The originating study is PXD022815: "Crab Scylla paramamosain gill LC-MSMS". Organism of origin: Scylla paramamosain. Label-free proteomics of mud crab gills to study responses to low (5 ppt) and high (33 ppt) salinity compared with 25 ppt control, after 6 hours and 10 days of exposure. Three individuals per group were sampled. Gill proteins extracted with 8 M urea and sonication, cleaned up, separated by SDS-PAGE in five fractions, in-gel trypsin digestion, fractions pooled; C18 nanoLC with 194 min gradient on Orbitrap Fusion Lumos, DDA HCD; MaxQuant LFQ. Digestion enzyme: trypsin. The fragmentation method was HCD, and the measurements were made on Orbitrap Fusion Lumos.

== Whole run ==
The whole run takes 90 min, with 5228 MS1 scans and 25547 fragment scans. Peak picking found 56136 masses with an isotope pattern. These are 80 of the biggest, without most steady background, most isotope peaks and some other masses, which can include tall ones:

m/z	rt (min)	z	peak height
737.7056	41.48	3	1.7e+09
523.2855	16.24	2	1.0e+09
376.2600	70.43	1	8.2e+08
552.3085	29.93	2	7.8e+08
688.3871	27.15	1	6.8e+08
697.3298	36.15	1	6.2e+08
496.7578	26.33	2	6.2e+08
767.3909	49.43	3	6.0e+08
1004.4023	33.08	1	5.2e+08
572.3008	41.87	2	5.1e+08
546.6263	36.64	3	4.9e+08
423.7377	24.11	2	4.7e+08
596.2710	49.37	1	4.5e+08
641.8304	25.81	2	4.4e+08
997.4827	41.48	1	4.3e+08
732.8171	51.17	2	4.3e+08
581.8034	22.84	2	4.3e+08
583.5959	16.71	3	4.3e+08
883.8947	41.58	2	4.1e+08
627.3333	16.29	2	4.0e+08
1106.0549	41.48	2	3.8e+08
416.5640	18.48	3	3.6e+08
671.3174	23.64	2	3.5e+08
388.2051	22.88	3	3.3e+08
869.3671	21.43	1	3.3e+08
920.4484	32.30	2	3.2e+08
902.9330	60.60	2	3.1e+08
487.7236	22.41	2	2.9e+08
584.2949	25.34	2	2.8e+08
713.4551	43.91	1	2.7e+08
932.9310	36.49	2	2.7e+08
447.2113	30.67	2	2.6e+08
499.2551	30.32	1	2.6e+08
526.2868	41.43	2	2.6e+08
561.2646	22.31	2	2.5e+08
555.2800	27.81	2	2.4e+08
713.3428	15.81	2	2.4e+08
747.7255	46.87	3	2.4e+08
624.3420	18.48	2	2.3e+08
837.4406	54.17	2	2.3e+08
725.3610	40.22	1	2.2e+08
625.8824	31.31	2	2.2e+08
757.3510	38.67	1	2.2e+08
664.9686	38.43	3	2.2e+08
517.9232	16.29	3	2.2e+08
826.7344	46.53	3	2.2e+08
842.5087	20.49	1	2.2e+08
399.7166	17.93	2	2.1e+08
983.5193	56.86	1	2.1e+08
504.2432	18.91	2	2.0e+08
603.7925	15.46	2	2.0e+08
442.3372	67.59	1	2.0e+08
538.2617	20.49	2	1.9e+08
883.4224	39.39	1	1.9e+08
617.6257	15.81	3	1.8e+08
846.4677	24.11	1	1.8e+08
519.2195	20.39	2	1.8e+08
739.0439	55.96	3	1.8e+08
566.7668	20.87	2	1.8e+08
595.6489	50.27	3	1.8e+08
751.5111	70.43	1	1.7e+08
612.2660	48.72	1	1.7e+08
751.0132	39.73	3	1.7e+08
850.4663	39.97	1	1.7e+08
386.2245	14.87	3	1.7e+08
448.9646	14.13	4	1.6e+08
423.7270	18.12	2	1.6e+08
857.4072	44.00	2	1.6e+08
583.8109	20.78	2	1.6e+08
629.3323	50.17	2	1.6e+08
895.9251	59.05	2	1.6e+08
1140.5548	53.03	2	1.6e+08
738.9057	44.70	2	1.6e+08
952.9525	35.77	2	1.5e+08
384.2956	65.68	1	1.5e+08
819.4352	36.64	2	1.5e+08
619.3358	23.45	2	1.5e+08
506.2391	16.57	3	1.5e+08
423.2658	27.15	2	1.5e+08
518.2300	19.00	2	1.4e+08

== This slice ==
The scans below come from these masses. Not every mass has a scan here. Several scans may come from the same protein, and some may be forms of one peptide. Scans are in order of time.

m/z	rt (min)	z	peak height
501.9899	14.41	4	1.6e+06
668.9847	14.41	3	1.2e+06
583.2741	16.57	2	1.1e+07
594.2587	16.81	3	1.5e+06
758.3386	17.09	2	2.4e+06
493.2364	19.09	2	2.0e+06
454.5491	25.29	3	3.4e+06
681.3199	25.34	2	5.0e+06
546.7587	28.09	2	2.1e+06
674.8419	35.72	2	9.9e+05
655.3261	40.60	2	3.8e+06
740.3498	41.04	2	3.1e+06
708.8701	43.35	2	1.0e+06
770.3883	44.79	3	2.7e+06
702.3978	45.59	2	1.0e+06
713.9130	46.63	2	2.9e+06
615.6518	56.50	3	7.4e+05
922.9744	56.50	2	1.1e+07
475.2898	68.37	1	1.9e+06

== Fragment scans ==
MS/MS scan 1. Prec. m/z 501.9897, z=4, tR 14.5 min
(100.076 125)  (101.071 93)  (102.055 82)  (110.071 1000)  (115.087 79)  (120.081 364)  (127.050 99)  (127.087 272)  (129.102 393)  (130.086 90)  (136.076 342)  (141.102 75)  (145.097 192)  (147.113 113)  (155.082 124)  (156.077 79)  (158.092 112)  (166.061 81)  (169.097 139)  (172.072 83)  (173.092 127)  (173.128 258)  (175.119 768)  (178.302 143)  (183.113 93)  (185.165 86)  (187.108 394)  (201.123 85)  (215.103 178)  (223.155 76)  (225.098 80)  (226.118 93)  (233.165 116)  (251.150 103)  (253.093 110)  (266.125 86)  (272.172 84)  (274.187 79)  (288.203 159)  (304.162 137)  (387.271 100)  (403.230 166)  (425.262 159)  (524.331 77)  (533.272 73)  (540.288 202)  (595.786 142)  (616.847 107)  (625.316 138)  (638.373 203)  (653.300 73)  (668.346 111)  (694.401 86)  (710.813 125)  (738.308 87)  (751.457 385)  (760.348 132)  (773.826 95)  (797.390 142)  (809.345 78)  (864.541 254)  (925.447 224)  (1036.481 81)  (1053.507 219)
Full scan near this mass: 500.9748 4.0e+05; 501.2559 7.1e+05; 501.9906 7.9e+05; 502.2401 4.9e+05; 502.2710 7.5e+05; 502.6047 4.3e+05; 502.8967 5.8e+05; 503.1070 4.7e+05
Ranked matches:
* ATVDVVDDHQQEQHVER: almost certain
Marked peaks:
(100.076 125)(unassigned)  (101.071 93)(Q immonium)  (102.055 82)(E immonium)  (110.071 1000)(H immonium)  (115.087 79)(unassigned)  (120.081 364)(unassigned)  (127.050 99)(unassigned)  (127.087 272)(unassigned)  (129.102 393)(unassigned)  (130.086 90)(unassigned)  (136.076 342)(unassigned)  (141.102 75)(unassigned)  (145.097 192)(a2)  (147.113 113)(unassigned)  (155.082 124)(b2-H2O)  (156.077 79)(unassigned)  (158.092 112)(y1-NH3)  (166.061 81)(unassigned)  (169.097 139)(unassigned)  (172.072 83)(unassigned)  (173.092 127)(b2)  (173.128 258)(unassigned)  (175.119 768)(y1)  (178.302 143)(unassigned)  (183.113 93)(unassigned)  (185.165 86)(unassigned)  (187.108 394)(unassigned)  (201.123 85)(unassigned)  (215.103 178)(unassigned)  (223.155 76)(unassigned)  (225.098 80)(unassigned)  (226.118 93)(unassigned)  (233.165 116)(unassigned)  (251.150 103)(unassigned)  (253.093 110)(unassigned)  (266.125 86)(unassigned)  (272.172 84)(unassigned)  (274.187 79)(unassigned)  (288.203 159)(unassigned)  (304.162 137)(y2)  (387.271 100)(unassigned)  (403.230 166)(y3)  (425.262 159)(unassigned)  (524.331 77)(unassigned)  (533.272 73)(unassigned)  (540.288 202)(y4)  (595.786 142)(y9²⁺)  (616.847 107)(unassigned)  (625.316 138)(unassigned)  (638.373 203)(unassigned)  (653.300 73)(y10²⁺)  (668.346 111)(y5)  (694.401 86)(unassigned)  (710.813 125)(y11²⁺)  (738.308 87)(unassigned)  (751.457 385)(unassigned)  (760.348 132)(y12²⁺)  (773.826 95)(unassigned)  (797.390 142)(y6)  (809.345 78)(unassigned)  (864.541 254)(unassigned)  (925.447 224)(y7)  (1036.481 81)(y8-NH3)  (1053.507 219)(y8)

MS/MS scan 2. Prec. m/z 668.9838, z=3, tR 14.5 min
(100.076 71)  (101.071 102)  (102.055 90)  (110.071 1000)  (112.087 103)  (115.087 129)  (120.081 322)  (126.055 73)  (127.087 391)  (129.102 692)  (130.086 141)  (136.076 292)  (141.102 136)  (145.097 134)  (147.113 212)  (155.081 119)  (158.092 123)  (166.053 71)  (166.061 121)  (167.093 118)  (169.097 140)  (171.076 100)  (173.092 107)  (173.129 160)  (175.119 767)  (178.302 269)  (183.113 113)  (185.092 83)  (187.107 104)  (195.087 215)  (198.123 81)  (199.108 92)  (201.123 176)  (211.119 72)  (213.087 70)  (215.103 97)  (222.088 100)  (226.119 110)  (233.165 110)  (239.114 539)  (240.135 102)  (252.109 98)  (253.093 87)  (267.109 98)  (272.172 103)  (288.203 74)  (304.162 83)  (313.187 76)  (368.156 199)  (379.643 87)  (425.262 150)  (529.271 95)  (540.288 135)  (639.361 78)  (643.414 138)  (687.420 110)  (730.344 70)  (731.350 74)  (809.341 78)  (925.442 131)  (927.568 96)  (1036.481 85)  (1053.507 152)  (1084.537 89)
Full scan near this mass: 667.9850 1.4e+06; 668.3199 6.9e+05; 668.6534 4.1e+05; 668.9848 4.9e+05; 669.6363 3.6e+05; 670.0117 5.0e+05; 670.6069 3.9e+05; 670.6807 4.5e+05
Same neutral mass as scan 1, at another charge and at about the same time. Shared peaks include scan 1's b2, y1, y2, y4, y7 and y8.
Ranked matches:
* ATVDVVDDHQQEQHVER: highly likely
Marked peaks:
(100.076 71)(unassigned)  (101.071 102)(Q immonium)  (102.055 90)(E immonium)  (110.071 1000)(H immonium)  (112.087 103)(R-NH3 immonium)  (115.087 129)(unassigned)  (120.081 322)(unassigned)  (126.055 73)(unassigned)  (127.087 391)(unassigned)  (129.102 692)(unassigned)  (130.086 141)(unassigned)  (136.076 292)(unassigned)  (141.102 136)(unassigned)  (145.097 134)(a2)  (147.113 212)(unassigned)  (155.081 119)(b2-H2O)  (158.092 123)(y1-NH3)  (166.053 71)(unassigned)  (166.061 121)(unassigned)  (167.093 118)(unassigned)  (169.097 140)(unassigned)  (171.076 100)(unassigned)  (173.092 107)(b2)  (173.129 160)(unassigned)  (175.119 767)(y1)  (178.302 269)(unassigned)  (183.113 113)(unassigned)  (185.092 83)(unassigned)  (187.107 104)(unassigned)  (195.087 215)(unassigned)  (198.123 81)(unassigned)  (199.108 92)(unassigned)  (201.123 176)(unassigned)  (211.119 72)(unassigned)  (213.087 70)(unassigned)  (215.103 97)(unassigned)  (222.088 100)(unassigned)  (226.119 110)(unassigned)  (233.165 110)(unassigned)  (239.114 539)(unassigned)  (240.135 102)(unassigned)  (252.109 98)(unassigned)  (253.093 87)(unassigned)  (267.109 98)(unassigned)  (272.172 103)(unassigned)  (288.203 74)(unassigned)  (304.162 83)(y2)  (313.187 76)(unassigned)  (368.156 199)(unassigned)  (379.643 87)(unassigned)  (425.262 150)(unassigned)  (529.271 95)(unassigned)  (540.288 135)(y4)  (639.361 78)(unassigned)  (643.414 138)(unassigned)  (687.420 110)(unassigned)  (730.344 70)(unassigned)  (731.350 74)(unassigned)  (809.341 78)(unassigned)  (925.442 131)(y7)  (927.568 96)(unassigned)  (1036.481 85)(y8-NH3)  (1053.507 152)(y8)  (1084.537 89)(unassigned)

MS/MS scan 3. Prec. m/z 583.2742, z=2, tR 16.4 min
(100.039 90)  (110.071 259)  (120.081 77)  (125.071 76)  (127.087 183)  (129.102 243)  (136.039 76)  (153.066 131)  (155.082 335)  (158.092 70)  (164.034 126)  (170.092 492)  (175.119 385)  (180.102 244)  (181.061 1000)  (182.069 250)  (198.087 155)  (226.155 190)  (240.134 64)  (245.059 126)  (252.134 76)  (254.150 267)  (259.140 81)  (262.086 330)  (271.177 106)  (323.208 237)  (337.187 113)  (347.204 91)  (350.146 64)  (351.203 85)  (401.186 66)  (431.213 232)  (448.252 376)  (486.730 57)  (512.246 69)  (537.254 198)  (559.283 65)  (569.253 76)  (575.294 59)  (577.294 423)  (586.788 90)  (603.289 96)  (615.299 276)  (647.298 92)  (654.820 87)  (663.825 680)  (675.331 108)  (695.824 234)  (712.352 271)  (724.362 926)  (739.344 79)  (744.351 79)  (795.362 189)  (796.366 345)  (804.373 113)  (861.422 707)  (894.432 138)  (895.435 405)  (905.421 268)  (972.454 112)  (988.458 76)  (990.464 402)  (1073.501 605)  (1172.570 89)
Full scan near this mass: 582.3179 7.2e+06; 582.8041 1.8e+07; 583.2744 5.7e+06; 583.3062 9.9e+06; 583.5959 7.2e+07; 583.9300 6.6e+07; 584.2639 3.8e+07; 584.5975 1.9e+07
Ranked matches:
* LM(ox)TEEELER: more likely than not
Marked peaks:
(100.039 90)(unassigned)  (110.071 259)(unassigned)  (120.081 77)(unassigned)  (125.071 76)(unassigned)  (127.087 183)(unassigned)  (129.102 243)(unassigned)  (136.039 76)(unassigned)  (153.066 131)(unassigned)  (155.082 335)(unassigned)  (158.092 70)(y1-NH3)  (164.034 126)(unassigned)  (170.092 492)(unassigned)  (175.119 385)(y1)  (180.102 244)(unassigned)  (181.061 1000)(unassigned)  (182.069 250)(unassigned)  (198.087 155)(unassigned)  (226.155 190)(unassigned)  (240.134 64)(unassigned)  (245.059 126)(unassigned)  (252.134 76)(unassigned)  (254.150 267)(unassigned)  (259.140 81)(unassigned)  (262.086 330)(unassigned)  (271.177 106)(unassigned)  (323.208 237)(unassigned)  (337.187 113)(unassigned)  (347.204 91)(unassigned)  (350.146 64)(unassigned)  (351.203 85)(unassigned)  (401.186 66)(unassigned)  (431.213 232)(unassigned)  (448.252 376)(unassigned)  (486.730 57)(unassigned)  (512.246 69)(unassigned)  (537.254 198)(unassigned)  (559.283 65)(unassigned)  (569.253 76)(unassigned)  (575.294 59)(unassigned)  (577.294 423)(unassigned)  (586.788 90)(unassigned)  (603.289 96)(unassigned)  (615.299 276)(unassigned)  (647.298 92)(unassigned)  (654.820 87)(unassigned)  (663.825 680)(unassigned)  (675.331 108)(y5)  (695.824 234)(unassigned)  (712.352 271)(unassigned)  (724.362 926)(unassigned)  (739.344 79)(unassigned)  (744.351 79)(unassigned)  (795.362 189)(unassigned)  (796.366 345)(unassigned)  (804.373 113)(y6)  (861.422 707)(unassigned)  (894.432 138)(unassigned)  (895.435 405)(unassigned)  (905.421 268)(y7)  (972.454 112)(unassigned)  (988.458 76)(y8-CH4SO)  (990.464 402)(unassigned)  (1073.501 605)(unassigned)  (1172.570 89)(unassigned)

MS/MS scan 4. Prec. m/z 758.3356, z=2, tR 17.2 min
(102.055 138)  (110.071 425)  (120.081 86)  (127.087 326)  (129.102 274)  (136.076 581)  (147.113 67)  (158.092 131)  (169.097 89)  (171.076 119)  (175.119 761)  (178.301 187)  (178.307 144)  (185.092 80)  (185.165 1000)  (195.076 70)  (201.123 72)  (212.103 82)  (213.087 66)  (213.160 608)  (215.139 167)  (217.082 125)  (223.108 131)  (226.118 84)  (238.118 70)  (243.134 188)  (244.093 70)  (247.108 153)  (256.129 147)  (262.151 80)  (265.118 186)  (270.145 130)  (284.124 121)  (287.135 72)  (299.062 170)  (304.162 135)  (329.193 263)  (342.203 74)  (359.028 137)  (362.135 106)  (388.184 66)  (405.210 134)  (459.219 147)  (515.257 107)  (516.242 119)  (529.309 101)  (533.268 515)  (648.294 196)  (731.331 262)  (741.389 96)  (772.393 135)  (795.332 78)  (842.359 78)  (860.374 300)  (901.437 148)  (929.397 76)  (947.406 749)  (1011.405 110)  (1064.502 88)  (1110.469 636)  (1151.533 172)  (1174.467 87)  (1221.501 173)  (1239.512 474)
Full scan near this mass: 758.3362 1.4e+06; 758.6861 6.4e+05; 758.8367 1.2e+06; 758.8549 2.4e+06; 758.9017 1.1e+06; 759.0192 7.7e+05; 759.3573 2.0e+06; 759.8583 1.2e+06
Ranked matches:
* VLEYSEM(ox)DQTER: almost certain
Marked peaks:
(102.055 138)(E immonium)  (110.071 425)(unassigned)  (120.081 86)(unassigned)  (127.087 326)(unassigned)  (129.102 274)(unassigned)  (136.076 581)(Y immonium)  (147.113 67)(unassigned)  (158.092 131)(y1-NH3)  (169.097 89)(unassigned)  (171.076 119)(unassigned)  (175.119 761)(y1)  (178.301 187)(unassigned)  (178.307 144)(unassigned)  (185.092 80)(unassigned)  (185.165 1000)(a2)  (195.076 70)(unassigned)  (201.123 72)(unassigned)  (212.103 82)(unassigned)  (213.087 66)(unassigned)  (213.160 608)(b2)  (215.139 167)(unassigned)  (217.082 125)(unassigned)  (223.108 131)(unassigned)  (226.118 84)(unassigned)  (238.118 70)(unassigned)  (243.134 188)(unassigned)  (244.093 70)(unassigned)  (247.108 153)(unassigned)  (256.129 147)(unassigned)  (262.151 80)(unassigned)  (265.118 186)(unassigned)  (270.145 130)(unassigned)  (284.124 121)(unassigned)  (287.135 72)(y2-NH3)  (299.062 170)(unassigned)  (304.162 135)(y2)  (329.193 263)(unassigned)  (342.203 74)(b3)  (359.028 137)(unassigned)  (362.135 106)(unassigned)  (388.184 66)(y3-NH3)  (405.210 134)(y3)  (459.219 147)(unassigned)  (515.257 107)(y4-H2O)  (516.242 119)(y4-NH3)  (529.309 101)(unassigned)  (533.268 515)(y4)  (648.294 196)(y5)  (731.331 262)(y6-CH4SO)  (741.389 96)(unassigned)  (772.393 135)(unassigned)  (795.332 78)(y6)  (842.359 78)(unassigned)  (860.374 300)(y7-CH4SO)  (901.437 148)(unassigned)  (929.397 76)(unassigned)  (947.406 749)(y8-CH4SO)  (1011.405 110)(y8)  (1064.502 88)(unassigned)  (1110.469 636)(y9-CH4SO)  (1151.533 172)(unassigned)  (1174.467 87)(y9)  (1221.501 173)(unassigned)  (1239.512 474)(y10-CH4SO)

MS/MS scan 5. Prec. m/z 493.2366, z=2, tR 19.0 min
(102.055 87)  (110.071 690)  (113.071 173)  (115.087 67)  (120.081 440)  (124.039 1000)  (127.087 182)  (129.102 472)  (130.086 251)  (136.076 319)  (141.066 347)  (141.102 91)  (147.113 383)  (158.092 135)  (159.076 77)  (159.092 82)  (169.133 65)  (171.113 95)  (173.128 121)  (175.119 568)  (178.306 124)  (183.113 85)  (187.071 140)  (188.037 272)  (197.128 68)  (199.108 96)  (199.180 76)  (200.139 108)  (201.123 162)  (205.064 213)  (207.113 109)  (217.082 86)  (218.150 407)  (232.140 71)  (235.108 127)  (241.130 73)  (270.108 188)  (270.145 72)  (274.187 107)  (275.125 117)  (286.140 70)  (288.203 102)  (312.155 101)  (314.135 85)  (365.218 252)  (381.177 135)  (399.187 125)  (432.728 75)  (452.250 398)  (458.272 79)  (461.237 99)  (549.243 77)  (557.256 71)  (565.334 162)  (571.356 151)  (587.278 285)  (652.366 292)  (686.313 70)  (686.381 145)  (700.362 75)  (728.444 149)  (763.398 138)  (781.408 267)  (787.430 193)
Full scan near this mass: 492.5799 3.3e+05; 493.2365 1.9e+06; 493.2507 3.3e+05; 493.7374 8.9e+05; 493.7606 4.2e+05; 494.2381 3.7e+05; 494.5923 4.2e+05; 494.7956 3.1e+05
Ranked matches:
* GM(ox)ESLSFAK: almost certain
Marked peaks:
(102.055 87)(E immonium)  (110.071 690)(unassigned)  (113.071 173)(unassigned)  (115.087 67)(unassigned)  (120.081 440)(F immonium)  (124.039 1000)(unassigned)  (127.087 182)(unassigned)  (129.102 472)(y1-H2O)  (130.086 251)(y1-NH3)  (136.076 319)(unassigned)  (141.066 347)(b2-CH4SO)  (141.102 91)(unassigned)  (147.113 383)(y1)  (158.092 135)(unassigned)  (159.076 77)(unassigned)  (159.092 82)(unassigned)  (169.133 65)(unassigned)  (171.113 95)(unassigned)  (173.128 121)(unassigned)  (175.119 568)(unassigned)  (178.306 124)(unassigned)  (183.113 85)(unassigned)  (187.071 140)(unassigned)  (188.037 272)(unassigned)  (197.128 68)(unassigned)  (199.108 96)(unassigned)  (199.180 76)(unassigned)  (200.139 108)(y2-H2O)  (201.123 162)(y2-NH3)  (205.064 213)(b2)  (207.113 109)(unassigned)  (217.082 86)(unassigned)  (218.150 407)(y2)  (232.140 71)(unassigned)  (235.108 127)(unassigned)  (241.130 73)(unassigned)  (270.108 188)(b3-CH4SO)  (270.145 72)(unassigned)  (274.187 107)(unassigned)  (275.125 117)(unassigned)  (286.140 70)(unassigned)  (288.203 102)(unassigned)  (312.155 101)(unassigned)  (314.135 85)(unassigned)  (365.218 252)(y3)  (381.177 135)(unassigned)  (399.187 125)(unassigned)  (432.728 75)(unassigned)  (452.250 398)(y4)  (458.272 79)(unassigned)  (461.237 99)(precursor-CH4SO²⁺)  (549.243 77)(unassigned)  (557.256 71)(b6-CH4SO)  (565.334 162)(y5)  (571.356 151)(unassigned)  (587.278 285)(unassigned)  (652.366 292)(y6)  (686.313 70)(unassigned)  (686.381 145)(unassigned)  (700.362 75)(unassigned)  (728.444 149)(unassigned)  (763.398 138)(y7-H2O)  (781.408 267)(y7)  (787.430 193)(unassigned)

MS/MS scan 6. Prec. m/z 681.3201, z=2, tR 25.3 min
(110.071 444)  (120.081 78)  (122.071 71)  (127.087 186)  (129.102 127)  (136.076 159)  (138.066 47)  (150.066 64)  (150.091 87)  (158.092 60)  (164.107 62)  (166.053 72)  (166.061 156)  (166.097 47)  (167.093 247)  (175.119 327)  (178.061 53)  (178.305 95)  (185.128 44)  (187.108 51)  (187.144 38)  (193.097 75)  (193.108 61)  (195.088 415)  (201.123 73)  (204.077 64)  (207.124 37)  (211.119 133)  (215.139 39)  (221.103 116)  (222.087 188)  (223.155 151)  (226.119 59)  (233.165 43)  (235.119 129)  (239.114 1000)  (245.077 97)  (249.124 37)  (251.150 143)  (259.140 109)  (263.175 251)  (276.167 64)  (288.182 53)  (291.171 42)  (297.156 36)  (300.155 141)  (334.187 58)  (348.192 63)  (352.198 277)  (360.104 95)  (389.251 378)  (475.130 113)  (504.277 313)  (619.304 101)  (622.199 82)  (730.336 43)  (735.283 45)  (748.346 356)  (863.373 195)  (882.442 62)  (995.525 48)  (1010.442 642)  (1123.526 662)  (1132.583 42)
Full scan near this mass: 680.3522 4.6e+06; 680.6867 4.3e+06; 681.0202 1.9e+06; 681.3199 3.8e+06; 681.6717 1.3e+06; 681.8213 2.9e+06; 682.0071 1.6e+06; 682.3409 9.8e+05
Ranked matches:
* THLFDEDDITR: almost certain
Marked peaks:
(110.071 444)(H immonium)  (120.081 78)(F immonium)  (122.071 71)(unassigned)  (127.087 186)(unassigned)  (129.102 127)(unassigned)  (136.076 159)(unassigned)  (138.066 47)(unassigned)  (150.066 64)(unassigned)  (150.091 87)(unassigned)  (158.092 60)(y1-NH3)  (164.107 62)(unassigned)  (166.053 72)(unassigned)  (166.061 156)(unassigned)  (166.097 47)(unassigned)  (167.093 247)(unassigned)  (175.119 327)(y1)  (178.061 53)(unassigned)  (178.305 95)(unassigned)  (185.128 44)(unassigned)  (187.108 51)(unassigned)  (187.144 38)(IT-CO internal)  (193.097 75)(unassigned)  (193.108 61)(unassigned)  (195.088 415)(unassigned)  (201.123 73)(unassigned)  (204.077 64)(unassigned)  (207.124 37)(unassigned)  (211.119 133)(a2)  (215.139 39)(IT internal)  (221.103 116)(b2-H2O)  (222.087 188)(unassigned)  (223.155 151)(HL-CO internal)  (226.119 59)(unassigned)  (233.165 43)(unassigned)  (235.119 129)(unassigned)  (239.114 1000)(b2)  (245.077 97)(DE internal)  (249.124 37)(unassigned)  (251.150 143)(HL internal)  (259.140 109)(y2-NH3)  (263.175 251)(unassigned)  (276.167 64)(y2)  (288.182 53)(unassigned)  (291.171 42)(unassigned)  (297.156 36)(unassigned)  (300.155 141)(unassigned)  (334.187 58)(b3-H2O)  (348.192 63)(unassigned)  (352.198 277)(b3)  (360.104 95)(DED internal)  (389.251 378)(y3)  (475.130 113)(DEDD internal)  (504.277 313)(y4)  (619.304 101)(y5)  (622.199 82)(unassigned)  (730.336 43)(y6-H2O)  (735.283 45)(unassigned)  (748.346 356)(y6)  (863.373 195)(y7)  (882.442 62)(unassigned)  (995.525 48)(unassigned)  (1010.442 642)(y8)  (1123.526 662)(y9)  (1132.583 42)(unassigned)

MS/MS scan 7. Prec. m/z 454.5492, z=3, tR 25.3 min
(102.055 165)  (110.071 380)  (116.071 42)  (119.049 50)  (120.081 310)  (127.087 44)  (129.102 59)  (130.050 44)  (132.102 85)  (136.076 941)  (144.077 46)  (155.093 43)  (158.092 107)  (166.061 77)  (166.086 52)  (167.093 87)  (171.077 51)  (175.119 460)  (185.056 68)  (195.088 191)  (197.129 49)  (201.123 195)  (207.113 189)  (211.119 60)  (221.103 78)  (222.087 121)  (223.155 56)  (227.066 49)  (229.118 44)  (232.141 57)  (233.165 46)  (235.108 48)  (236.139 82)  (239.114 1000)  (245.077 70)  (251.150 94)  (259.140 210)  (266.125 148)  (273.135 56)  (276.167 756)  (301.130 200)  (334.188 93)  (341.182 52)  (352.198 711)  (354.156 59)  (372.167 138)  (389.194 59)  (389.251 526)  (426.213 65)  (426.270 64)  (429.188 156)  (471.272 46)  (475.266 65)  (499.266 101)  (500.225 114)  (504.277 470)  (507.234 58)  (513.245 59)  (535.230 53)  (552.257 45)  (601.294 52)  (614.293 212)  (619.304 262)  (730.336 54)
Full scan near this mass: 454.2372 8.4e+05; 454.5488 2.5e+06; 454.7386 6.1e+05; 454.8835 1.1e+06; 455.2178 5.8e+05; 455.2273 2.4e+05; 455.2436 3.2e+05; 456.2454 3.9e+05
The same neutral mass as scan 6, in a different charge state and at about the same time. Recurring here: scan 6's b2, b3, y1, y2, y3, y4 and y5.
Ranked matches:
* THLFDEDDITR: almost certain
Marked peaks:
(102.055 165)(E immonium)  (110.071 380)(H immonium)  (116.071 42)(unassigned)  (119.049 50)(unassigned)  (120.081 310)(F immonium)  (127.087 44)(unassigned)  (129.102 59)(unassigned)  (130.050 44)(unassigned)  (132.102 85)(unassigned)  (136.076 941)(unassigned)  (144.077 46)(unassigned)  (155.093 43)(unassigned)  (158.092 107)(y1-NH3)  (166.061 77)(unassigned)  (166.086 52)(unassigned)  (167.093 87)(unassigned)  (171.077 51)(unassigned)  (175.119 460)(y1)  (185.056 68)(unassigned)  (195.088 191)(unassigned)  (197.129 49)(unassigned)  (201.123 195)(DI-CO internal)  (207.113 189)(unassigned)  (211.119 60)(a2)  (221.103 78)(b2-H2O)  (222.087 121)(unassigned)  (223.155 56)(HL-CO internal)  (227.066 49)(DE-H2O internal)  (229.118 44)(DI internal)  (232.141 57)(unassigned)  (233.165 46)(unassigned)  (235.108 48)(unassigned)  (236.139 82)(unassigned)  (239.114 1000)(b2)  (245.077 70)(DE internal)  (251.150 94)(HL internal)  (259.140 210)(y2-NH3)  (266.125 148)(unassigned)  (273.135 56)(unassigned)  (276.167 756)(y2)  (301.130 200)(unassigned)  (334.188 93)(b3-H2O)  (341.182 52)(unassigned)  (352.198 711)(b3)  (354.156 59)(unassigned)  (372.167 138)(unassigned)  (389.194 59)(unassigned)  (389.251 526)(y3)  (426.213 65)(unassigned)  (426.270 64)(unassigned)  (429.188 156)(unassigned)  (471.272 46)(a4)  (475.266 65)(unassigned)  (499.266 101)(b4)  (500.225 114)(unassigned)  (504.277 470)(y4)  (507.234 58)(unassigned)  (513.245 59)(HLFD internal)  (535.230 53)(unassigned)  (552.257 45)(unassigned)  (601.294 52)(y5-H2O)  (614.293 212)(b5)  (619.304 262)(y5)  (730.336 54)(y6-H2O)

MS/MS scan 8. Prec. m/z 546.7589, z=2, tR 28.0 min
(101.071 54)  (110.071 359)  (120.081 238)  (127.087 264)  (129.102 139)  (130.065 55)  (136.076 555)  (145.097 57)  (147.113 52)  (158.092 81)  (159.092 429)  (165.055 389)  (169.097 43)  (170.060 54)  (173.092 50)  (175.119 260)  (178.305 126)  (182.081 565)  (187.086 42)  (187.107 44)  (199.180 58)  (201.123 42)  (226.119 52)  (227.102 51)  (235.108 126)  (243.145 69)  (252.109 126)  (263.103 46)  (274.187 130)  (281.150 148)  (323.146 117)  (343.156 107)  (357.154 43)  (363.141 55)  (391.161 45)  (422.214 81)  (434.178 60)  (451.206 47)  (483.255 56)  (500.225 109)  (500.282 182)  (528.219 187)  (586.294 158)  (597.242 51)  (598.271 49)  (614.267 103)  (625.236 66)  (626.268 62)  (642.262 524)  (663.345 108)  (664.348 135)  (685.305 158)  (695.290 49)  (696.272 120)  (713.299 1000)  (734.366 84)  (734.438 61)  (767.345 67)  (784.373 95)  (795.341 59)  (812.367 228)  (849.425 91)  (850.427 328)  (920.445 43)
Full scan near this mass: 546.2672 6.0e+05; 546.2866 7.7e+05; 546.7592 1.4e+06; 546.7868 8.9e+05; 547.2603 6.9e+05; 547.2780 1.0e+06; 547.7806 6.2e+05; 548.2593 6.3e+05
Ranked matches:
* DFQHNAVVY: almost certain
Marked peaks:
(101.071 54)(Q immonium)  (110.071 359)(H immonium)  (120.081 238)(F immonium)  (127.087 264)(unassigned)  (129.102 139)(unassigned)  (130.065 55)(unassigned)  (136.076 555)(Y immonium)  (145.097 57)(unassigned)  (147.113 52)(unassigned)  (158.092 81)(unassigned)  (159.092 429)(unassigned)  (165.055 389)(unassigned)  (169.097 43)(unassigned)  (170.060 54)(unassigned)  (173.092 50)(unassigned)  (175.119 260)(unassigned)  (178.305 126)(unassigned)  (182.081 565)(y1)  (187.086 42)(unassigned)  (187.107 44)(unassigned)  (199.180 58)(unassigned)  (201.123 42)(unassigned)  (226.119 52)(unassigned)  (227.102 51)(unassigned)  (235.108 126)(a2)  (243.145 69)(unassigned)  (252.109 126)(HN internal)  (263.103 46)(b2)  (274.187 130)(unassigned)  (281.150 148)(y2)  (323.146 117)(HNA internal)  (343.156 107)(unassigned)  (357.154 43)(b6²⁺)  (363.141 55)(unassigned)  (391.161 45)(b3)  (422.214 81)(HNAV internal)  (434.178 60)(unassigned)  (451.206 47)(QHNA internal)  (483.255 56)(unassigned)  (500.225 109)(a4)  (500.282 182)(unassigned)  (528.219 187)(b4)  (586.294 158)(unassigned)  (597.242 51)(unassigned)  (598.271 49)(unassigned)  (614.267 103)(a5)  (625.236 66)(b5-NH3)  (626.268 62)(unassigned)  (642.262 524)(b5)  (663.345 108)(unassigned)  (664.348 135)(unassigned)  (685.305 158)(a6)  (695.290 49)(b6-H2O)  (696.272 120)(b6-NH3)  (713.299 1000)(b6)  (734.366 84)(unassigned)  (734.438 61)(unassigned)  (767.345 67)(unassigned)  (784.373 95)(a7)  (795.341 59)(b7-NH3)  (812.367 228)(b7)  (849.425 91)(unassigned)  (850.427 328)(unassigned)  (920.445 43)(unassigned)

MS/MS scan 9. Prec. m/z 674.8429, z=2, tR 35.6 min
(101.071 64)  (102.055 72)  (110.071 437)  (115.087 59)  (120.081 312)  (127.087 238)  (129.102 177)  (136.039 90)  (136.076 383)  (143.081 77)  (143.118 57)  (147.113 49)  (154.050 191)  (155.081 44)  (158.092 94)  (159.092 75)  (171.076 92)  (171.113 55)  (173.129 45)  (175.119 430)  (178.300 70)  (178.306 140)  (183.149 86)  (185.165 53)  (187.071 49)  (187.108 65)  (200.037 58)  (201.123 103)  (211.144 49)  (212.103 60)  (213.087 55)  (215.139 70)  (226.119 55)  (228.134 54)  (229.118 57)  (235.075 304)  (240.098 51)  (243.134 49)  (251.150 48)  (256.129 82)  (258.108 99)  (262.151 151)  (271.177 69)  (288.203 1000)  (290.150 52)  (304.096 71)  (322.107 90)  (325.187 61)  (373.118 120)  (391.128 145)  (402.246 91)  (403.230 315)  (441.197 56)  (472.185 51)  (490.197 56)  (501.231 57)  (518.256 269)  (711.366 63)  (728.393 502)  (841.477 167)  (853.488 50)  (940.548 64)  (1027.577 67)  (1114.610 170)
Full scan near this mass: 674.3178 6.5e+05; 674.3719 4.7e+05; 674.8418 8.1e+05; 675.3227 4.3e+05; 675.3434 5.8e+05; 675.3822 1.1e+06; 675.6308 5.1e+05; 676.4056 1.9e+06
Ranked matches:
* SM(ox)SSVIPIN(deam)DIR: almost certain
Marked peaks:
(101.071 64)(unassigned)  (102.055 72)(unassigned)  (110.071 437)(unassigned)  (115.087 59)(unassigned)  (120.081 312)(unassigned)  (127.087 238)(unassigned)  (129.102 177)(unassigned)  (136.039 90)(unassigned)  (136.076 383)(unassigned)  (143.081 77)(unassigned)  (143.118 57)(unassigned)  (147.113 49)(unassigned)  (154.050 191)(unassigned)  (155.081 44)(unassigned)  (158.092 94)(y1-NH3)  (159.092 75)(unassigned)  (171.076 92)(b2-CH4SO)  (171.113 55)(unassigned)  (173.129 45)(unassigned)  (175.119 430)(y1)  (178.300 70)(unassigned)  (178.306 140)(unassigned)  (183.149 86)(IP-CO internal)  (185.165 53)(unassigned)  (187.071 49)(unassigned)  (187.108 65)(SV internal)  (200.037 58)(unassigned)  (201.123 103)(IN(deam)-CO internal)  (211.144 49)(IP internal)  (212.103 60)(unassigned)  (213.087 55)(unassigned)  (215.139 70)(unassigned)  (226.119 55)(unassigned)  (228.134 54)(unassigned)  (229.118 57)(IN(deam) internal)  (235.075 304)(b2)  (240.098 51)(unassigned)  (243.134 49)(unassigned)  (251.150 48)(unassigned)  (256.129 82)(unassigned)  (258.108 99)(b3-CH4SO)  (262.151 151)(unassigned)  (271.177 69)(y2-NH3)  (288.203 1000)(y2)  (290.150 52)(unassigned)  (304.096 71)(b3-H2O)  (322.107 90)(b3)  (325.187 61)(unassigned)  (373.118 120)(unassigned)  (391.128 145)(b4-H2O)  (402.246 91)(unassigned)  (403.230 315)(y3)  (441.197 56)(PIN(deam)D internal)  (472.185 51)(unassigned)  (490.197 56)(b5-H2O)  (501.231 57)(y4-NH3)  (518.256 269)(y4)  (711.366 63)(y6-NH3)  (728.393 502)(y6)  (841.477 167)(y7)  (853.488 50)(unassigned)  (940.548 64)(y8)  (1027.577 67)(y9)  (1114.610 170)(y10)

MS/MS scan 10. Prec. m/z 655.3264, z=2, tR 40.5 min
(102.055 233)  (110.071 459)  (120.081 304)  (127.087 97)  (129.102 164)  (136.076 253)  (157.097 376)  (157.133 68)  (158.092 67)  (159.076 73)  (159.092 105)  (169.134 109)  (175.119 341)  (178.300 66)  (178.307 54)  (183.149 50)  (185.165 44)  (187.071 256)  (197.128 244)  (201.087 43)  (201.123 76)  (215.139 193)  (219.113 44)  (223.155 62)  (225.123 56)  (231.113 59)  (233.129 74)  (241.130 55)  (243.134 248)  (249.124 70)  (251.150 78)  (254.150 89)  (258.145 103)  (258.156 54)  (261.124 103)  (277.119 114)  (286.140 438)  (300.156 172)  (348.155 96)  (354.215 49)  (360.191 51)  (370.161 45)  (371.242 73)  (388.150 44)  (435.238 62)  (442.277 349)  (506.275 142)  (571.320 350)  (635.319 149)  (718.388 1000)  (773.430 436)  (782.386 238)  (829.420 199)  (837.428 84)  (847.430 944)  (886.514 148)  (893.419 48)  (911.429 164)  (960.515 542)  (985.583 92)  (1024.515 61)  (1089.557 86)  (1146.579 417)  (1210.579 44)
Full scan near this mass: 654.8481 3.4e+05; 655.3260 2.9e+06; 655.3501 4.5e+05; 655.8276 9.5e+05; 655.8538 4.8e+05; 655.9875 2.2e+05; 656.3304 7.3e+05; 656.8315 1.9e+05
Ranked matches:
* VGELEFEALM(ox)R: almost certain
Marked peaks:
(102.055 233)(E immonium)  (110.071 459)(unassigned)  (120.081 304)(F immonium)  (127.087 97)(unassigned)  (129.102 164)(a2)  (136.076 253)(unassigned)  (157.097 376)(b2)  (157.133 68)(unassigned)  (158.092 67)(y1-NH3)  (159.076 73)(unassigned)  (159.092 105)(unassigned)  (169.134 109)(unassigned)  (175.119 341)(y1)  (178.300 66)(unassigned)  (178.307 54)(unassigned)  (183.149 50)(unassigned)  (185.165 44)(unassigned)  (187.071 256)(unassigned)  (197.128 244)(unassigned)  (201.087 43)(unassigned)  (201.123 76)(unassigned)  (215.139 193)(unassigned)  (219.113 44)(unassigned)  (223.155 62)(unassigned)  (225.123 56)(unassigned)  (231.113 59)(unassigned)  (233.129 74)(unassigned)  (241.130 55)(unassigned)  (243.134 248)(unassigned)  (249.124 70)(unassigned)  (251.150 78)(unassigned)  (254.150 89)(unassigned)  (258.145 103)(a3)  (258.156 54)(y2-CH4SO)  (261.124 103)(unassigned)  (277.119 114)(unassigned)  (286.140 438)(b3)  (300.156 172)(GEL internal)  (348.155 96)(FEA internal)  (354.215 49)(unassigned)  (360.191 51)(unassigned)  (370.161 45)(unassigned)  (371.242 73)(y3-CH4SO)  (388.150 44)(unassigned)  (435.238 62)(y3)  (442.277 349)(y4-CH4SO)  (506.275 142)(y4)  (571.320 350)(y5-CH4SO)  (635.319 149)(y5)  (718.388 1000)(y6-CH4SO)  (773.430 436)(unassigned)  (782.386 238)(y6)  (829.420 199)(unassigned)  (837.428 84)(unassigned)  (847.430 944)(y7-CH4SO)  (886.514 148)(unassigned)  (893.419 48)(y7-H2O)  (911.429 164)(y7)  (960.515 542)(y8-CH4SO)  (985.583 92)(unassigned)  (1024.515 61)(y8)  (1089.557 86)(y9-CH4SO)  (1146.579 417)(y10-CH4SO)  (1210.579 44)(y10)

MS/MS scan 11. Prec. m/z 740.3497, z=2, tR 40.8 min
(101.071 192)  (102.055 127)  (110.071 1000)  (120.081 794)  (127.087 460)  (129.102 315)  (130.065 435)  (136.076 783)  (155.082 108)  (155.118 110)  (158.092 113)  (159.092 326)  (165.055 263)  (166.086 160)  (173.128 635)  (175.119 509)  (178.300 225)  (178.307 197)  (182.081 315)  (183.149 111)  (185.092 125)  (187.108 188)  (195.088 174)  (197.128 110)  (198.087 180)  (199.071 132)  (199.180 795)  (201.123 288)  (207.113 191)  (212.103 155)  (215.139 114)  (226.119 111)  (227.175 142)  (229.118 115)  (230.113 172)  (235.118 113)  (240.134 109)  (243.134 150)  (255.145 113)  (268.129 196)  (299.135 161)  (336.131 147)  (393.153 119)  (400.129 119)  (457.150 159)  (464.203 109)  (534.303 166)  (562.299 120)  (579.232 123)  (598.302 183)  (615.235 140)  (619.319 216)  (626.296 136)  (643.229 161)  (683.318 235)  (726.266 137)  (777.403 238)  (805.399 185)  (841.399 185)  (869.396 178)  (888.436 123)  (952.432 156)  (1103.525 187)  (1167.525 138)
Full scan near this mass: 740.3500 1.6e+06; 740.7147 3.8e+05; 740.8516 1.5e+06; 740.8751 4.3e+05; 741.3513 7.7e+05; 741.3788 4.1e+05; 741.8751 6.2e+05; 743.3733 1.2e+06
Ranked matches:
* LIDM(ox)HGWTQSIY: more likely than not
Marked peaks:
(101.071 192)(Q immonium)  (102.055 127)(unassigned)  (110.071 1000)(H immonium)  (120.081 794)(unassigned)  (127.087 460)(unassigned)  (129.102 315)(unassigned)  (130.065 435)(unassigned)  (136.076 783)(Y immonium)  (155.082 108)(unassigned)  (155.118 110)(unassigned)  (158.092 113)(unassigned)  (159.092 326)(W immonium)  (165.055 263)(unassigned)  (166.086 160)(unassigned)  (173.128 635)(unassigned)  (175.119 509)(unassigned)  (178.300 225)(unassigned)  (178.307 197)(unassigned)  (182.081 315)(y1)  (183.149 111)(unassigned)  (185.092 125)(unassigned)  (187.108 188)(unassigned)  (195.088 174)(unassigned)  (197.128 110)(unassigned)  (198.087 180)(unassigned)  (199.071 132)(unassigned)  (199.180 795)(a2)  (201.123 288)(unassigned)  (207.113 191)(unassigned)  (212.103 155)(unassigned)  (215.139 114)(unassigned)  (226.119 111)(unassigned)  (227.175 142)(b2)  (229.118 115)(unassigned)  (230.113 172)(unassigned)  (235.118 113)(unassigned)  (240.134 109)(unassigned)  (243.134 150)(unassigned)  (255.145 113)(unassigned)  (268.129 196)(unassigned)  (299.135 161)(unassigned)  (336.131 147)(unassigned)  (393.153 119)(unassigned)  (400.129 119)(DM(ox)H internal)  (457.150 159)(DM(ox)HG internal)  (464.203 109)(unassigned)  (534.303 166)(unassigned)  (562.299 120)(b5-CH4SO)  (579.232 123)(unassigned)  (598.302 183)(a5)  (615.235 140)(unassigned)  (619.319 216)(b6-CH4SO)  (626.296 136)(b5)  (643.229 161)(unassigned)  (683.318 235)(b6)  (726.266 137)(unassigned)  (777.403 238)(unassigned)  (805.399 185)(b7-CH4SO)  (841.399 185)(a7)  (869.396 178)(b7)  (888.436 123)(unassigned)  (952.432 156)(b8-H2O)  (1103.525 187)(unassigned)  (1167.525 138)(b10-H2O)

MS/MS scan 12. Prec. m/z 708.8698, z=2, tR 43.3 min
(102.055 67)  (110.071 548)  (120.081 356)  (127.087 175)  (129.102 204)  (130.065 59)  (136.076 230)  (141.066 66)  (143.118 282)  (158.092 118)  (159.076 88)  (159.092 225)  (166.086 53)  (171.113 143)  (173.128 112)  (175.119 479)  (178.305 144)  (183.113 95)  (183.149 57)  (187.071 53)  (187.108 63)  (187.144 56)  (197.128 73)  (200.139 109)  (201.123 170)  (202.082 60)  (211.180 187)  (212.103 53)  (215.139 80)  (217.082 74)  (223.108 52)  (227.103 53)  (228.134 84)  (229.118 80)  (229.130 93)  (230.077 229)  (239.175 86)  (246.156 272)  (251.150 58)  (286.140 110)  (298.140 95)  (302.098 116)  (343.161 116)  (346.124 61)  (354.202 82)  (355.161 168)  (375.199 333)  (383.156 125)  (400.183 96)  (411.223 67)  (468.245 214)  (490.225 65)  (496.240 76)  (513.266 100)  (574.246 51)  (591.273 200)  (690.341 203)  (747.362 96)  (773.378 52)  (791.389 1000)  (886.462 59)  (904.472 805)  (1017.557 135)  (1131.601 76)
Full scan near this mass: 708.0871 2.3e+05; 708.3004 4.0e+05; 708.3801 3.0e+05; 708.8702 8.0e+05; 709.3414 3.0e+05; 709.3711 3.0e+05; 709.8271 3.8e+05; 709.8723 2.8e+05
Ranked matches:
* GLDNLITVTDEAR: almost certain
Marked peaks:
(102.055 67)(E immonium)  (110.071 548)(unassigned)  (120.081 356)(unassigned)  (127.087 175)(unassigned)  (129.102 204)(unassigned)  (130.065 59)(unassigned)  (136.076 230)(unassigned)  (141.066 66)(unassigned)  (143.118 282)(a2)  (158.092 118)(y1-NH3)  (159.076 88)(unassigned)  (159.092 225)(unassigned)  (166.086 53)(unassigned)  (171.113 143)(b2)  (173.128 112)(TV-CO internal)  (175.119 479)(y1)  (178.305 144)(unassigned)  (183.113 95)(TV-H2O internal)  (183.149 57)(unassigned)  (187.071 53)(unassigned)  (187.108 63)(unassigned)  (187.144 56)(IT-CO internal)  (197.128 73)(IT-H2O internal)  (200.139 109)(NL-CO internal)  (201.123 170)(TV internal)  (202.082 60)(DN-CO internal)  (211.180 187)(unassigned)  (212.103 53)(unassigned)  (215.139 80)(IT internal)  (217.082 74)(TD internal)  (223.108 52)(unassigned)  (227.103 53)(unassigned)  (228.134 84)(NL internal)  (229.118 80)(LD internal)  (229.130 93)(y2-NH3)  (230.077 229)(DN internal)  (239.175 86)(unassigned)  (246.156 272)(y2)  (251.150 58)(unassigned)  (286.140 110)(b3)  (298.140 95)(unassigned)  (302.098 116)(unassigned)  (343.161 116)(LDN internal)  (346.124 61)(TDE internal)  (354.202 82)(unassigned)  (355.161 168)(unassigned)  (375.199 333)(y3)  (383.156 125)(b4-NH3)  (400.183 96)(b4)  (411.223 67)(unassigned)  (468.245 214)(unassigned)  (490.225 65)(y4)  (496.240 76)(b5-NH3)  (513.266 100)(b5)  (574.246 51)(y5-NH3)  (591.273 200)(y5)  (690.341 203)(y6)  (747.362 96)(unassigned)  (773.378 52)(y7-H2O)  (791.389 1000)(y7)  (886.462 59)(y8-H2O)  (904.472 805)(y8)  (1017.557 135)(y9)  (1131.601 76)(y10)

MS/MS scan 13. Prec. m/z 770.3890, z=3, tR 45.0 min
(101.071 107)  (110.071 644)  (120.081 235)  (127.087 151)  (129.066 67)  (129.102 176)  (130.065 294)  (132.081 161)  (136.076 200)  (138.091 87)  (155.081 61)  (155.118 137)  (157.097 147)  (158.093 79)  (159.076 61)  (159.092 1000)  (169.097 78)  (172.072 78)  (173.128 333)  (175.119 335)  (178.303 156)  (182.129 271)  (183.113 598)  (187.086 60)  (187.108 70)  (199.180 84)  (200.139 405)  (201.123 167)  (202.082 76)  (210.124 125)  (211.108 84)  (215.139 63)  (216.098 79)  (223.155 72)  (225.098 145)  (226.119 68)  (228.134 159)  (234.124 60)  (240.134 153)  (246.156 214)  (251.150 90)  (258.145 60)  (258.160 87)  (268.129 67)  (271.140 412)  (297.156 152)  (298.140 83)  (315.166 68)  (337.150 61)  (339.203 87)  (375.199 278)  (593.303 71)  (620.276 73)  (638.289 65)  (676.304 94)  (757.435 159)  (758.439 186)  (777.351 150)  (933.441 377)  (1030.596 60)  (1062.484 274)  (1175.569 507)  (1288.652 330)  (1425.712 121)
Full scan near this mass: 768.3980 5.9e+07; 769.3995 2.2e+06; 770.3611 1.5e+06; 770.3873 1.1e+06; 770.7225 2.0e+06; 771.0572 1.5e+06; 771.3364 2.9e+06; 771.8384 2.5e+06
Ranked matches:
* VGNISAGPTSHLLEGVTWDEAR: almost certain
Marked peaks:
(101.071 107)(AG-CO internal)  (110.071 644)(H immonium)  (120.081 235)(unassigned)  (127.087 151)(GP-CO internal)  (129.066 67)(AG internal)  (129.102 176)(a2)  (130.065 294)(unassigned)  (132.081 161)(unassigned)  (136.076 200)(unassigned)  (138.091 87)(unassigned)  (155.081 61)(GP internal)  (155.118 137)(unassigned)  (157.097 147)(b2)  (158.093 79)(y1-NH3)  (159.076 61)(SA internal)  (159.092 1000)(W immonium)  (169.097 78)(unassigned)  (172.072 78)(GN internal)  (173.128 333)(IS-CO internal)  (175.119 335)(y1)  (178.303 156)(unassigned)  (182.129 271)(unassigned)  (183.113 598)(IS-H2O internal)  (187.086 60)(unassigned)  (187.108 70)(unassigned)  (199.180 84)(unassigned)  (200.139 405)(NI-CO internal)  (201.123 167)(IS internal)  (202.082 76)(unassigned)  (210.124 125)(unassigned)  (211.108 84)(unassigned)  (215.139 63)(unassigned)  (216.098 79)(SAG internal)  (223.155 72)(HL-CO internal)  (225.098 145)(SH internal)  (226.119 68)(AGP internal)  (228.134 159)(NI internal)  (234.124 60)(unassigned)  (240.134 153)(GVT-H2O internal)  (246.156 214)(y2)  (251.150 90)(HL internal)  (258.145 60)(GVT internal)  (258.160 87)(unassigned)  (268.129 67)(unassigned)  (271.140 412)(b3)  (297.156 152)(NIS-H2O internal)  (298.140 83)(unassigned)  (315.166 68)(NIS internal)  (337.150 61)(unassigned)  (339.203 87)(unassigned)  (375.199 278)(y3)  (593.303 71)(unassigned)  (620.276 73)(unassigned)  (638.289 65)(unassigned)  (676.304 94)(y5)  (757.435 159)(unassigned)  (758.439 186)(unassigned)  (777.351 150)(y6)  (933.441 377)(y8)  (1030.596 60)(unassigned)  (1062.484 274)(y9)  (1175.569 507)(y10)  (1288.652 330)(y11)  (1425.712 121)(y12)

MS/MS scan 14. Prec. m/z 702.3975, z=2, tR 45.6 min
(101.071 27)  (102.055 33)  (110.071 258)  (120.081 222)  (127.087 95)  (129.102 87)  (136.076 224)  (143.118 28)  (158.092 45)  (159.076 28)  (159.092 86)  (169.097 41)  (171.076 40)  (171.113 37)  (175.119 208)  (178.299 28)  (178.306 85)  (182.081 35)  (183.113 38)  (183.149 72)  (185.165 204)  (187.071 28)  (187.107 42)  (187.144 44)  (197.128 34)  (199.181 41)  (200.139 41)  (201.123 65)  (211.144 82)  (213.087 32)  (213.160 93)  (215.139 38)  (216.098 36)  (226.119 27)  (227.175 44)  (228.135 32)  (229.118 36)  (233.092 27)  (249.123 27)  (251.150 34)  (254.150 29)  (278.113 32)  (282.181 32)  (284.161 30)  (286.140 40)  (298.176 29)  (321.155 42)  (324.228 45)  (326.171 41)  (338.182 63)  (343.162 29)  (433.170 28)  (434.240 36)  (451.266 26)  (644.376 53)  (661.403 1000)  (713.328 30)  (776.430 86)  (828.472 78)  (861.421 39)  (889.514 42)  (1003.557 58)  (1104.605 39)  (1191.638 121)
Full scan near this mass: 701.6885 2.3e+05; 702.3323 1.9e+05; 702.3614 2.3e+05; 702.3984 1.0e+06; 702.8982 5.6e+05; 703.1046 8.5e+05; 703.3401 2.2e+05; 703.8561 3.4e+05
Ranked matches:
* VLSTNIDPLIYR: almost certain
Marked peaks:
(101.071 27)(unassigned)  (102.055 33)(unassigned)  (110.071 258)(unassigned)  (120.081 222)(unassigned)  (127.087 95)(unassigned)  (129.102 87)(unassigned)  (136.076 224)(Y immonium)  (143.118 28)(unassigned)  (158.092 45)(y1-NH3)  (159.076 28)(unassigned)  (159.092 86)(unassigned)  (169.097 41)(unassigned)  (171.076 40)(unassigned)  (171.113 37)(unassigned)  (175.119 208)(y1)  (178.299 28)(unassigned)  (178.306 85)(unassigned)  (182.081 35)(unassigned)  (183.113 38)(LS-H2O internal)  (183.149 72)(PL-CO internal)  (185.165 204)(a2)  (187.071 28)(unassigned)  (187.107 42)(unassigned)  (187.144 44)(unassigned)  (197.128 34)(unassigned)  (199.181 41)(LI-CO internal)  (200.139 41)(NI-CO internal)  (201.123 65)(LS internal)  (211.144 82)(PL internal)  (213.087 32)(DP internal)  (213.160 93)(b2)  (215.139 38)(unassigned)  (216.098 36)(TN internal)  (226.119 27)(unassigned)  (227.175 44)(LI internal)  (228.135 32)(NI internal)  (229.118 36)(ID internal)  (233.092 27)(unassigned)  (249.123 27)(unassigned)  (251.150 34)(unassigned)  (254.150 29)(unassigned)  (278.113 32)(unassigned)  (282.181 32)(b3-H2O)  (284.161 30)(unassigned)  (286.140 40)(unassigned)  (298.176 29)(unassigned)  (321.155 42)(y2-NH3)  (324.228 45)(PLI internal)  (326.171 41)(IDP internal)  (338.182 63)(y2)  (343.162 29)(NID internal)  (433.170 28)(unassigned)  (434.240 36)(y3-NH3)  (451.266 26)(y3)  (644.376 53)(y5-NH3)  (661.403 1000)(y5)  (713.328 30)(unassigned)  (776.430 86)(y6)  (828.472 78)(unassigned)  (861.421 39)(unassigned)  (889.514 42)(y7)  (1003.557 58)(y8)  (1104.605 39)(y9)  (1191.638 121)(y10)

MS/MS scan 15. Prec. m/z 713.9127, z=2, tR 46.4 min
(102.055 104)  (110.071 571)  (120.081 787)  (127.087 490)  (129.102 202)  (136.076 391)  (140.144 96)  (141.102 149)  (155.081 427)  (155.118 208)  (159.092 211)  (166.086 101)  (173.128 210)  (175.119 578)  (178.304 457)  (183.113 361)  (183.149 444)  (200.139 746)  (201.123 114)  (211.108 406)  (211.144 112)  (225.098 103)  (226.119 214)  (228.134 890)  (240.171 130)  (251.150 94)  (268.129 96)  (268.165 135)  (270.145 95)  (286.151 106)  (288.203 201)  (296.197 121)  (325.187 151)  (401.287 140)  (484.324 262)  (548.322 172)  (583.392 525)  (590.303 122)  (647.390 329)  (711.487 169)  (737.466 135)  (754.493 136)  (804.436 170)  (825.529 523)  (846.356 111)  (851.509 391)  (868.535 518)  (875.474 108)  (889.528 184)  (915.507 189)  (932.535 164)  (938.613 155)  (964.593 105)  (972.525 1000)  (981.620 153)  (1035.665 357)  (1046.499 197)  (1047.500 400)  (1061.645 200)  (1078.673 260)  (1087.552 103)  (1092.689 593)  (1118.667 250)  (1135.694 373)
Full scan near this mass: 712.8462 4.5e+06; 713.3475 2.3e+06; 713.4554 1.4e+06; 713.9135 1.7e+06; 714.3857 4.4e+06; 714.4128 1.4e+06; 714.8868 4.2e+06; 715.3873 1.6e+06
Ranked matches:
* NLGPINK(carb)VM(ox)LLR: highly likely
Marked peaks:
(102.055 104)(unassigned)  (110.071 571)(unassigned)  (120.081 787)(unassigned)  (127.087 490)(unassigned)  (129.102 202)(unassigned)  (136.076 391)(unassigned)  (140.144 96)(unassigned)  (141.102 149)(unassigned)  (155.081 427)(unassigned)  (155.118 208)(unassigned)  (159.092 211)(unassigned)  (166.086 101)(unassigned)  (173.128 210)(unassigned)  (175.119 578)(y1)  (178.304 457)(unassigned)  (183.113 361)(unassigned)  (183.149 444)(unassigned)  (200.139 746)(a2)  (201.123 114)(unassigned)  (211.108 406)(b2-NH3)  (211.144 112)(unassigned)  (225.098 103)(unassigned)  (226.119 214)(unassigned)  (228.134 890)(b2)  (240.171 130)(unassigned)  (251.150 94)(unassigned)  (268.129 96)(b3-NH3)  (268.165 135)(LGP internal)  (270.145 95)(unassigned)  (286.151 106)(unassigned)  (288.203 201)(y2)  (296.197 121)(unassigned)  (325.187 151)(PIN internal)  (401.287 140)(y3)  (484.324 262)(y4-CH4SO)  (548.322 172)(y4)  (583.392 525)(y5-CH4SO)  (590.303 122)(unassigned)  (647.390 329)(y5)  (711.487 169)(unassigned)  (737.466 135)(unassigned)  (754.493 136)(y6-CH4SO)  (804.436 170)(unassigned)  (825.529 523)(unassigned)  (846.356 111)(unassigned)  (851.509 391)(unassigned)  (868.535 518)(y7-CH4SO)  (875.474 108)(unassigned)  (889.528 184)(unassigned)  (915.507 189)(y7-NH3)  (932.535 164)(y7)  (938.613 155)(unassigned)  (964.593 105)(unassigned)  (972.525 1000)(unassigned)  (981.620 153)(y8-CH4SO)  (1035.665 357)(unassigned)  (1046.499 197)(unassigned)  (1047.500 400)(unassigned)  (1061.645 200)(unassigned)  (1078.673 260)(y9-CH4SO)  (1087.552 103)(unassigned)  (1092.689 593)(unassigned)  (1118.667 250)(unassigned)  (1135.694 373)(y10-CH4SO)

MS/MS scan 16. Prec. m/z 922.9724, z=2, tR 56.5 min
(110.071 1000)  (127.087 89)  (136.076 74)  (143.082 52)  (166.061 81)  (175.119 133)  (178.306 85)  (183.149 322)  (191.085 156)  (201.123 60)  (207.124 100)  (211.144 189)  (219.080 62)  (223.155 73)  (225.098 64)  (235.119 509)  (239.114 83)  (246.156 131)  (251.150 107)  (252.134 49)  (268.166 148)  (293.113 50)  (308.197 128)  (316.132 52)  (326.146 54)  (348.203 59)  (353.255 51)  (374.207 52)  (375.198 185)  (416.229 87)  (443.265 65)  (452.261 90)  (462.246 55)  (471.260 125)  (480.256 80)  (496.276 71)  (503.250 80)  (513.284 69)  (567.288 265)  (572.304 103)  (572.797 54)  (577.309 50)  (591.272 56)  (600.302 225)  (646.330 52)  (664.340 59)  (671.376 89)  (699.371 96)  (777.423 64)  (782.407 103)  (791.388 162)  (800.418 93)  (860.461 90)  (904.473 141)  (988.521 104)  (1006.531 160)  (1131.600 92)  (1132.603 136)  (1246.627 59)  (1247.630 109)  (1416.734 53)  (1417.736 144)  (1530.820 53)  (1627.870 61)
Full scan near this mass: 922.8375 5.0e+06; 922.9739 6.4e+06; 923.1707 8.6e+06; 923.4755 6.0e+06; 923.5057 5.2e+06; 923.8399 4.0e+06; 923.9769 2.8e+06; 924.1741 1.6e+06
Against scan 12, the neutral mass is about 428.21 Da heavier. Recurring here: scan 12's y1, y2, y3, y5, y7, y8 and y10.
Ranked matches:
* M(ox)APLGLDNLITVTDEAR: almost certain
Marked peaks:
(110.071 1000)(unassigned)  (127.087 89)(unassigned)  (136.076 74)(unassigned)  (143.082 52)(unassigned)  (166.061 81)(unassigned)  (175.119 133)(y1)  (178.306 85)(unassigned)  (183.149 322)(unassigned)  (191.085 156)(a2)  (201.123 60)(unassigned)  (207.124 100)(unassigned)  (211.144 189)(unassigned)  (219.080 62)(b2)  (223.155 73)(unassigned)  (225.098 64)(unassigned)  (235.119 509)(unassigned)  (239.114 83)(unassigned)  (246.156 131)(y2)  (251.150 107)(unassigned)  (252.134 49)(b3-CH4SO)  (268.166 148)(unassigned)  (293.113 50)(unassigned)  (308.197 128)(unassigned)  (316.132 52)(b3)  (326.146 54)(unassigned)  (348.203 59)(unassigned)  (353.255 51)(unassigned)  (374.207 52)(unassigned)  (375.198 185)(y3)  (416.229 87)(unassigned)  (443.265 65)(unassigned)  (452.261 90)(unassigned)  (462.246 55)(unassigned)  (471.260 125)(unassigned)  (480.256 80)(unassigned)  (496.276 71)(unassigned)  (503.250 80)(unassigned)  (513.284 69)(unassigned)  (567.288 265)(unassigned)  (572.304 103)(unassigned)  (572.797 54)(unassigned)  (577.309 50)(unassigned)  (591.272 56)(y5)  (600.302 225)(unassigned)  (646.330 52)(unassigned)  (664.340 59)(unassigned)  (671.376 89)(unassigned)  (699.371 96)(unassigned)  (777.423 64)(unassigned)  (782.407 103)(unassigned)  (791.388 162)(y7)  (800.418 93)(unassigned)  (860.461 90)(unassigned)  (904.473 141)(y8)  (988.521 104)(unassigned)  (1006.531 160)(unassigned)  (1131.600 92)(y10)  (1132.603 136)(unassigned)  (1246.627 59)(y11)  (1247.630 109)(unassigned)  (1416.734 53)(y13)  (1417.736 144)(unassigned)  (1530.820 53)(unassigned)  (1627.870 61)(unassigned)

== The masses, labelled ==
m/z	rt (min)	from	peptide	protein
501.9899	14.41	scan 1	ATVDVVDDHQQEQHVER	Class II aldolase/adducin N-terminal domain-containing protein (A0AAW0TXE0)
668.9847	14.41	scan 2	ATVDVVDDHQQEQHVER	Class II aldolase/adducin N-terminal domain-containing protein (A0AAW0TXE0)
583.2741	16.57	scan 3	LM(ox)TEEELER (uncertain)	Class II aldolase/adducin N-terminal domain-containing protein (A0AAW0TXE0), if the peptide is right
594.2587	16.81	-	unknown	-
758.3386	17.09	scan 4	VLEYSEM(ox)DQTER	inx1
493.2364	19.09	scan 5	GM(ox)ESLSFAK	Class II aldolase/adducin N-terminal domain-containing protein (A0AAW0TXE0)
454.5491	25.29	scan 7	THLFDEDDITR	Class II aldolase/adducin N-terminal domain-containing protein (A0AAW0TXE0)
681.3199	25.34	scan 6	THLFDEDDITR	Class II aldolase/adducin N-terminal domain-containing protein (A0AAW0TXE0)
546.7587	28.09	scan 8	DFQHNAVVY	Class II aldolase/adducin N-terminal domain-containing protein (A0AAW0TXE0)
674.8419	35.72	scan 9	SM(ox)SSVIPIN(deam)DIR	Class II aldolase/adducin N-terminal domain-containing protein (A0AAW0TXE0)
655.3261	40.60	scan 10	VGELEFEALM(ox)R	Class II aldolase/adducin N-terminal domain-containing protein (A0AAW0TXE0)
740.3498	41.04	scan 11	LIDM(ox)HGWTQSIY (uncertain)	Class II aldolase/adducin N-terminal domain-containing protein (A0AAW0TXE0), if the peptide is right
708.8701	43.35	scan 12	GLDNLITVTDEAR	Class II aldolase/adducin N-terminal domain-containing protein (A0AAW0TXE0)
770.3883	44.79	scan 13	VGNISAGPTSHLLEGVTWDEAR	Class II aldolase/adducin N-terminal domain-containing protein (A0AAW0TXE0)
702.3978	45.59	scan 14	VLSTNIDPLIYR	inx1
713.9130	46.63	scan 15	NLGPINK(carb)VM(ox)LLR	Class II aldolase/adducin N-terminal domain-containing protein (A0AAW0TXE0)
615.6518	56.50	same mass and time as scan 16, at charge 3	M(ox)APLGLDNLITVTDEAR	Class II aldolase/adducin N-terminal domain-containing protein (A0AAW0TXE0)
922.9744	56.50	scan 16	M(ox)APLGLDNLITVTDEAR	Class II aldolase/adducin N-terminal domain-containing protein (A0AAW0TXE0)
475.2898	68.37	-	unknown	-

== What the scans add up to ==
- Scans 1, 2, 5, 6, 7, 8, 9, 10, 12, 13, 15 and 16: 10 peptides of Class II aldolase/adducin N-terminal domain-containing protein (O3P69_017612, A0AAW0TXE0). These scans cover residues 110-130, 279-290, 321-337, 371-381, 420-430, 519-540, 568-576 and 624-640 of its 898 residues. Scans 3 and 11 may belong here too.
- Scans 4 and 14: 2 peptides of Innexin (inx1, A0A6B7E3J0). These scans cover residues 220-231 and 339-350 of its 380 residues.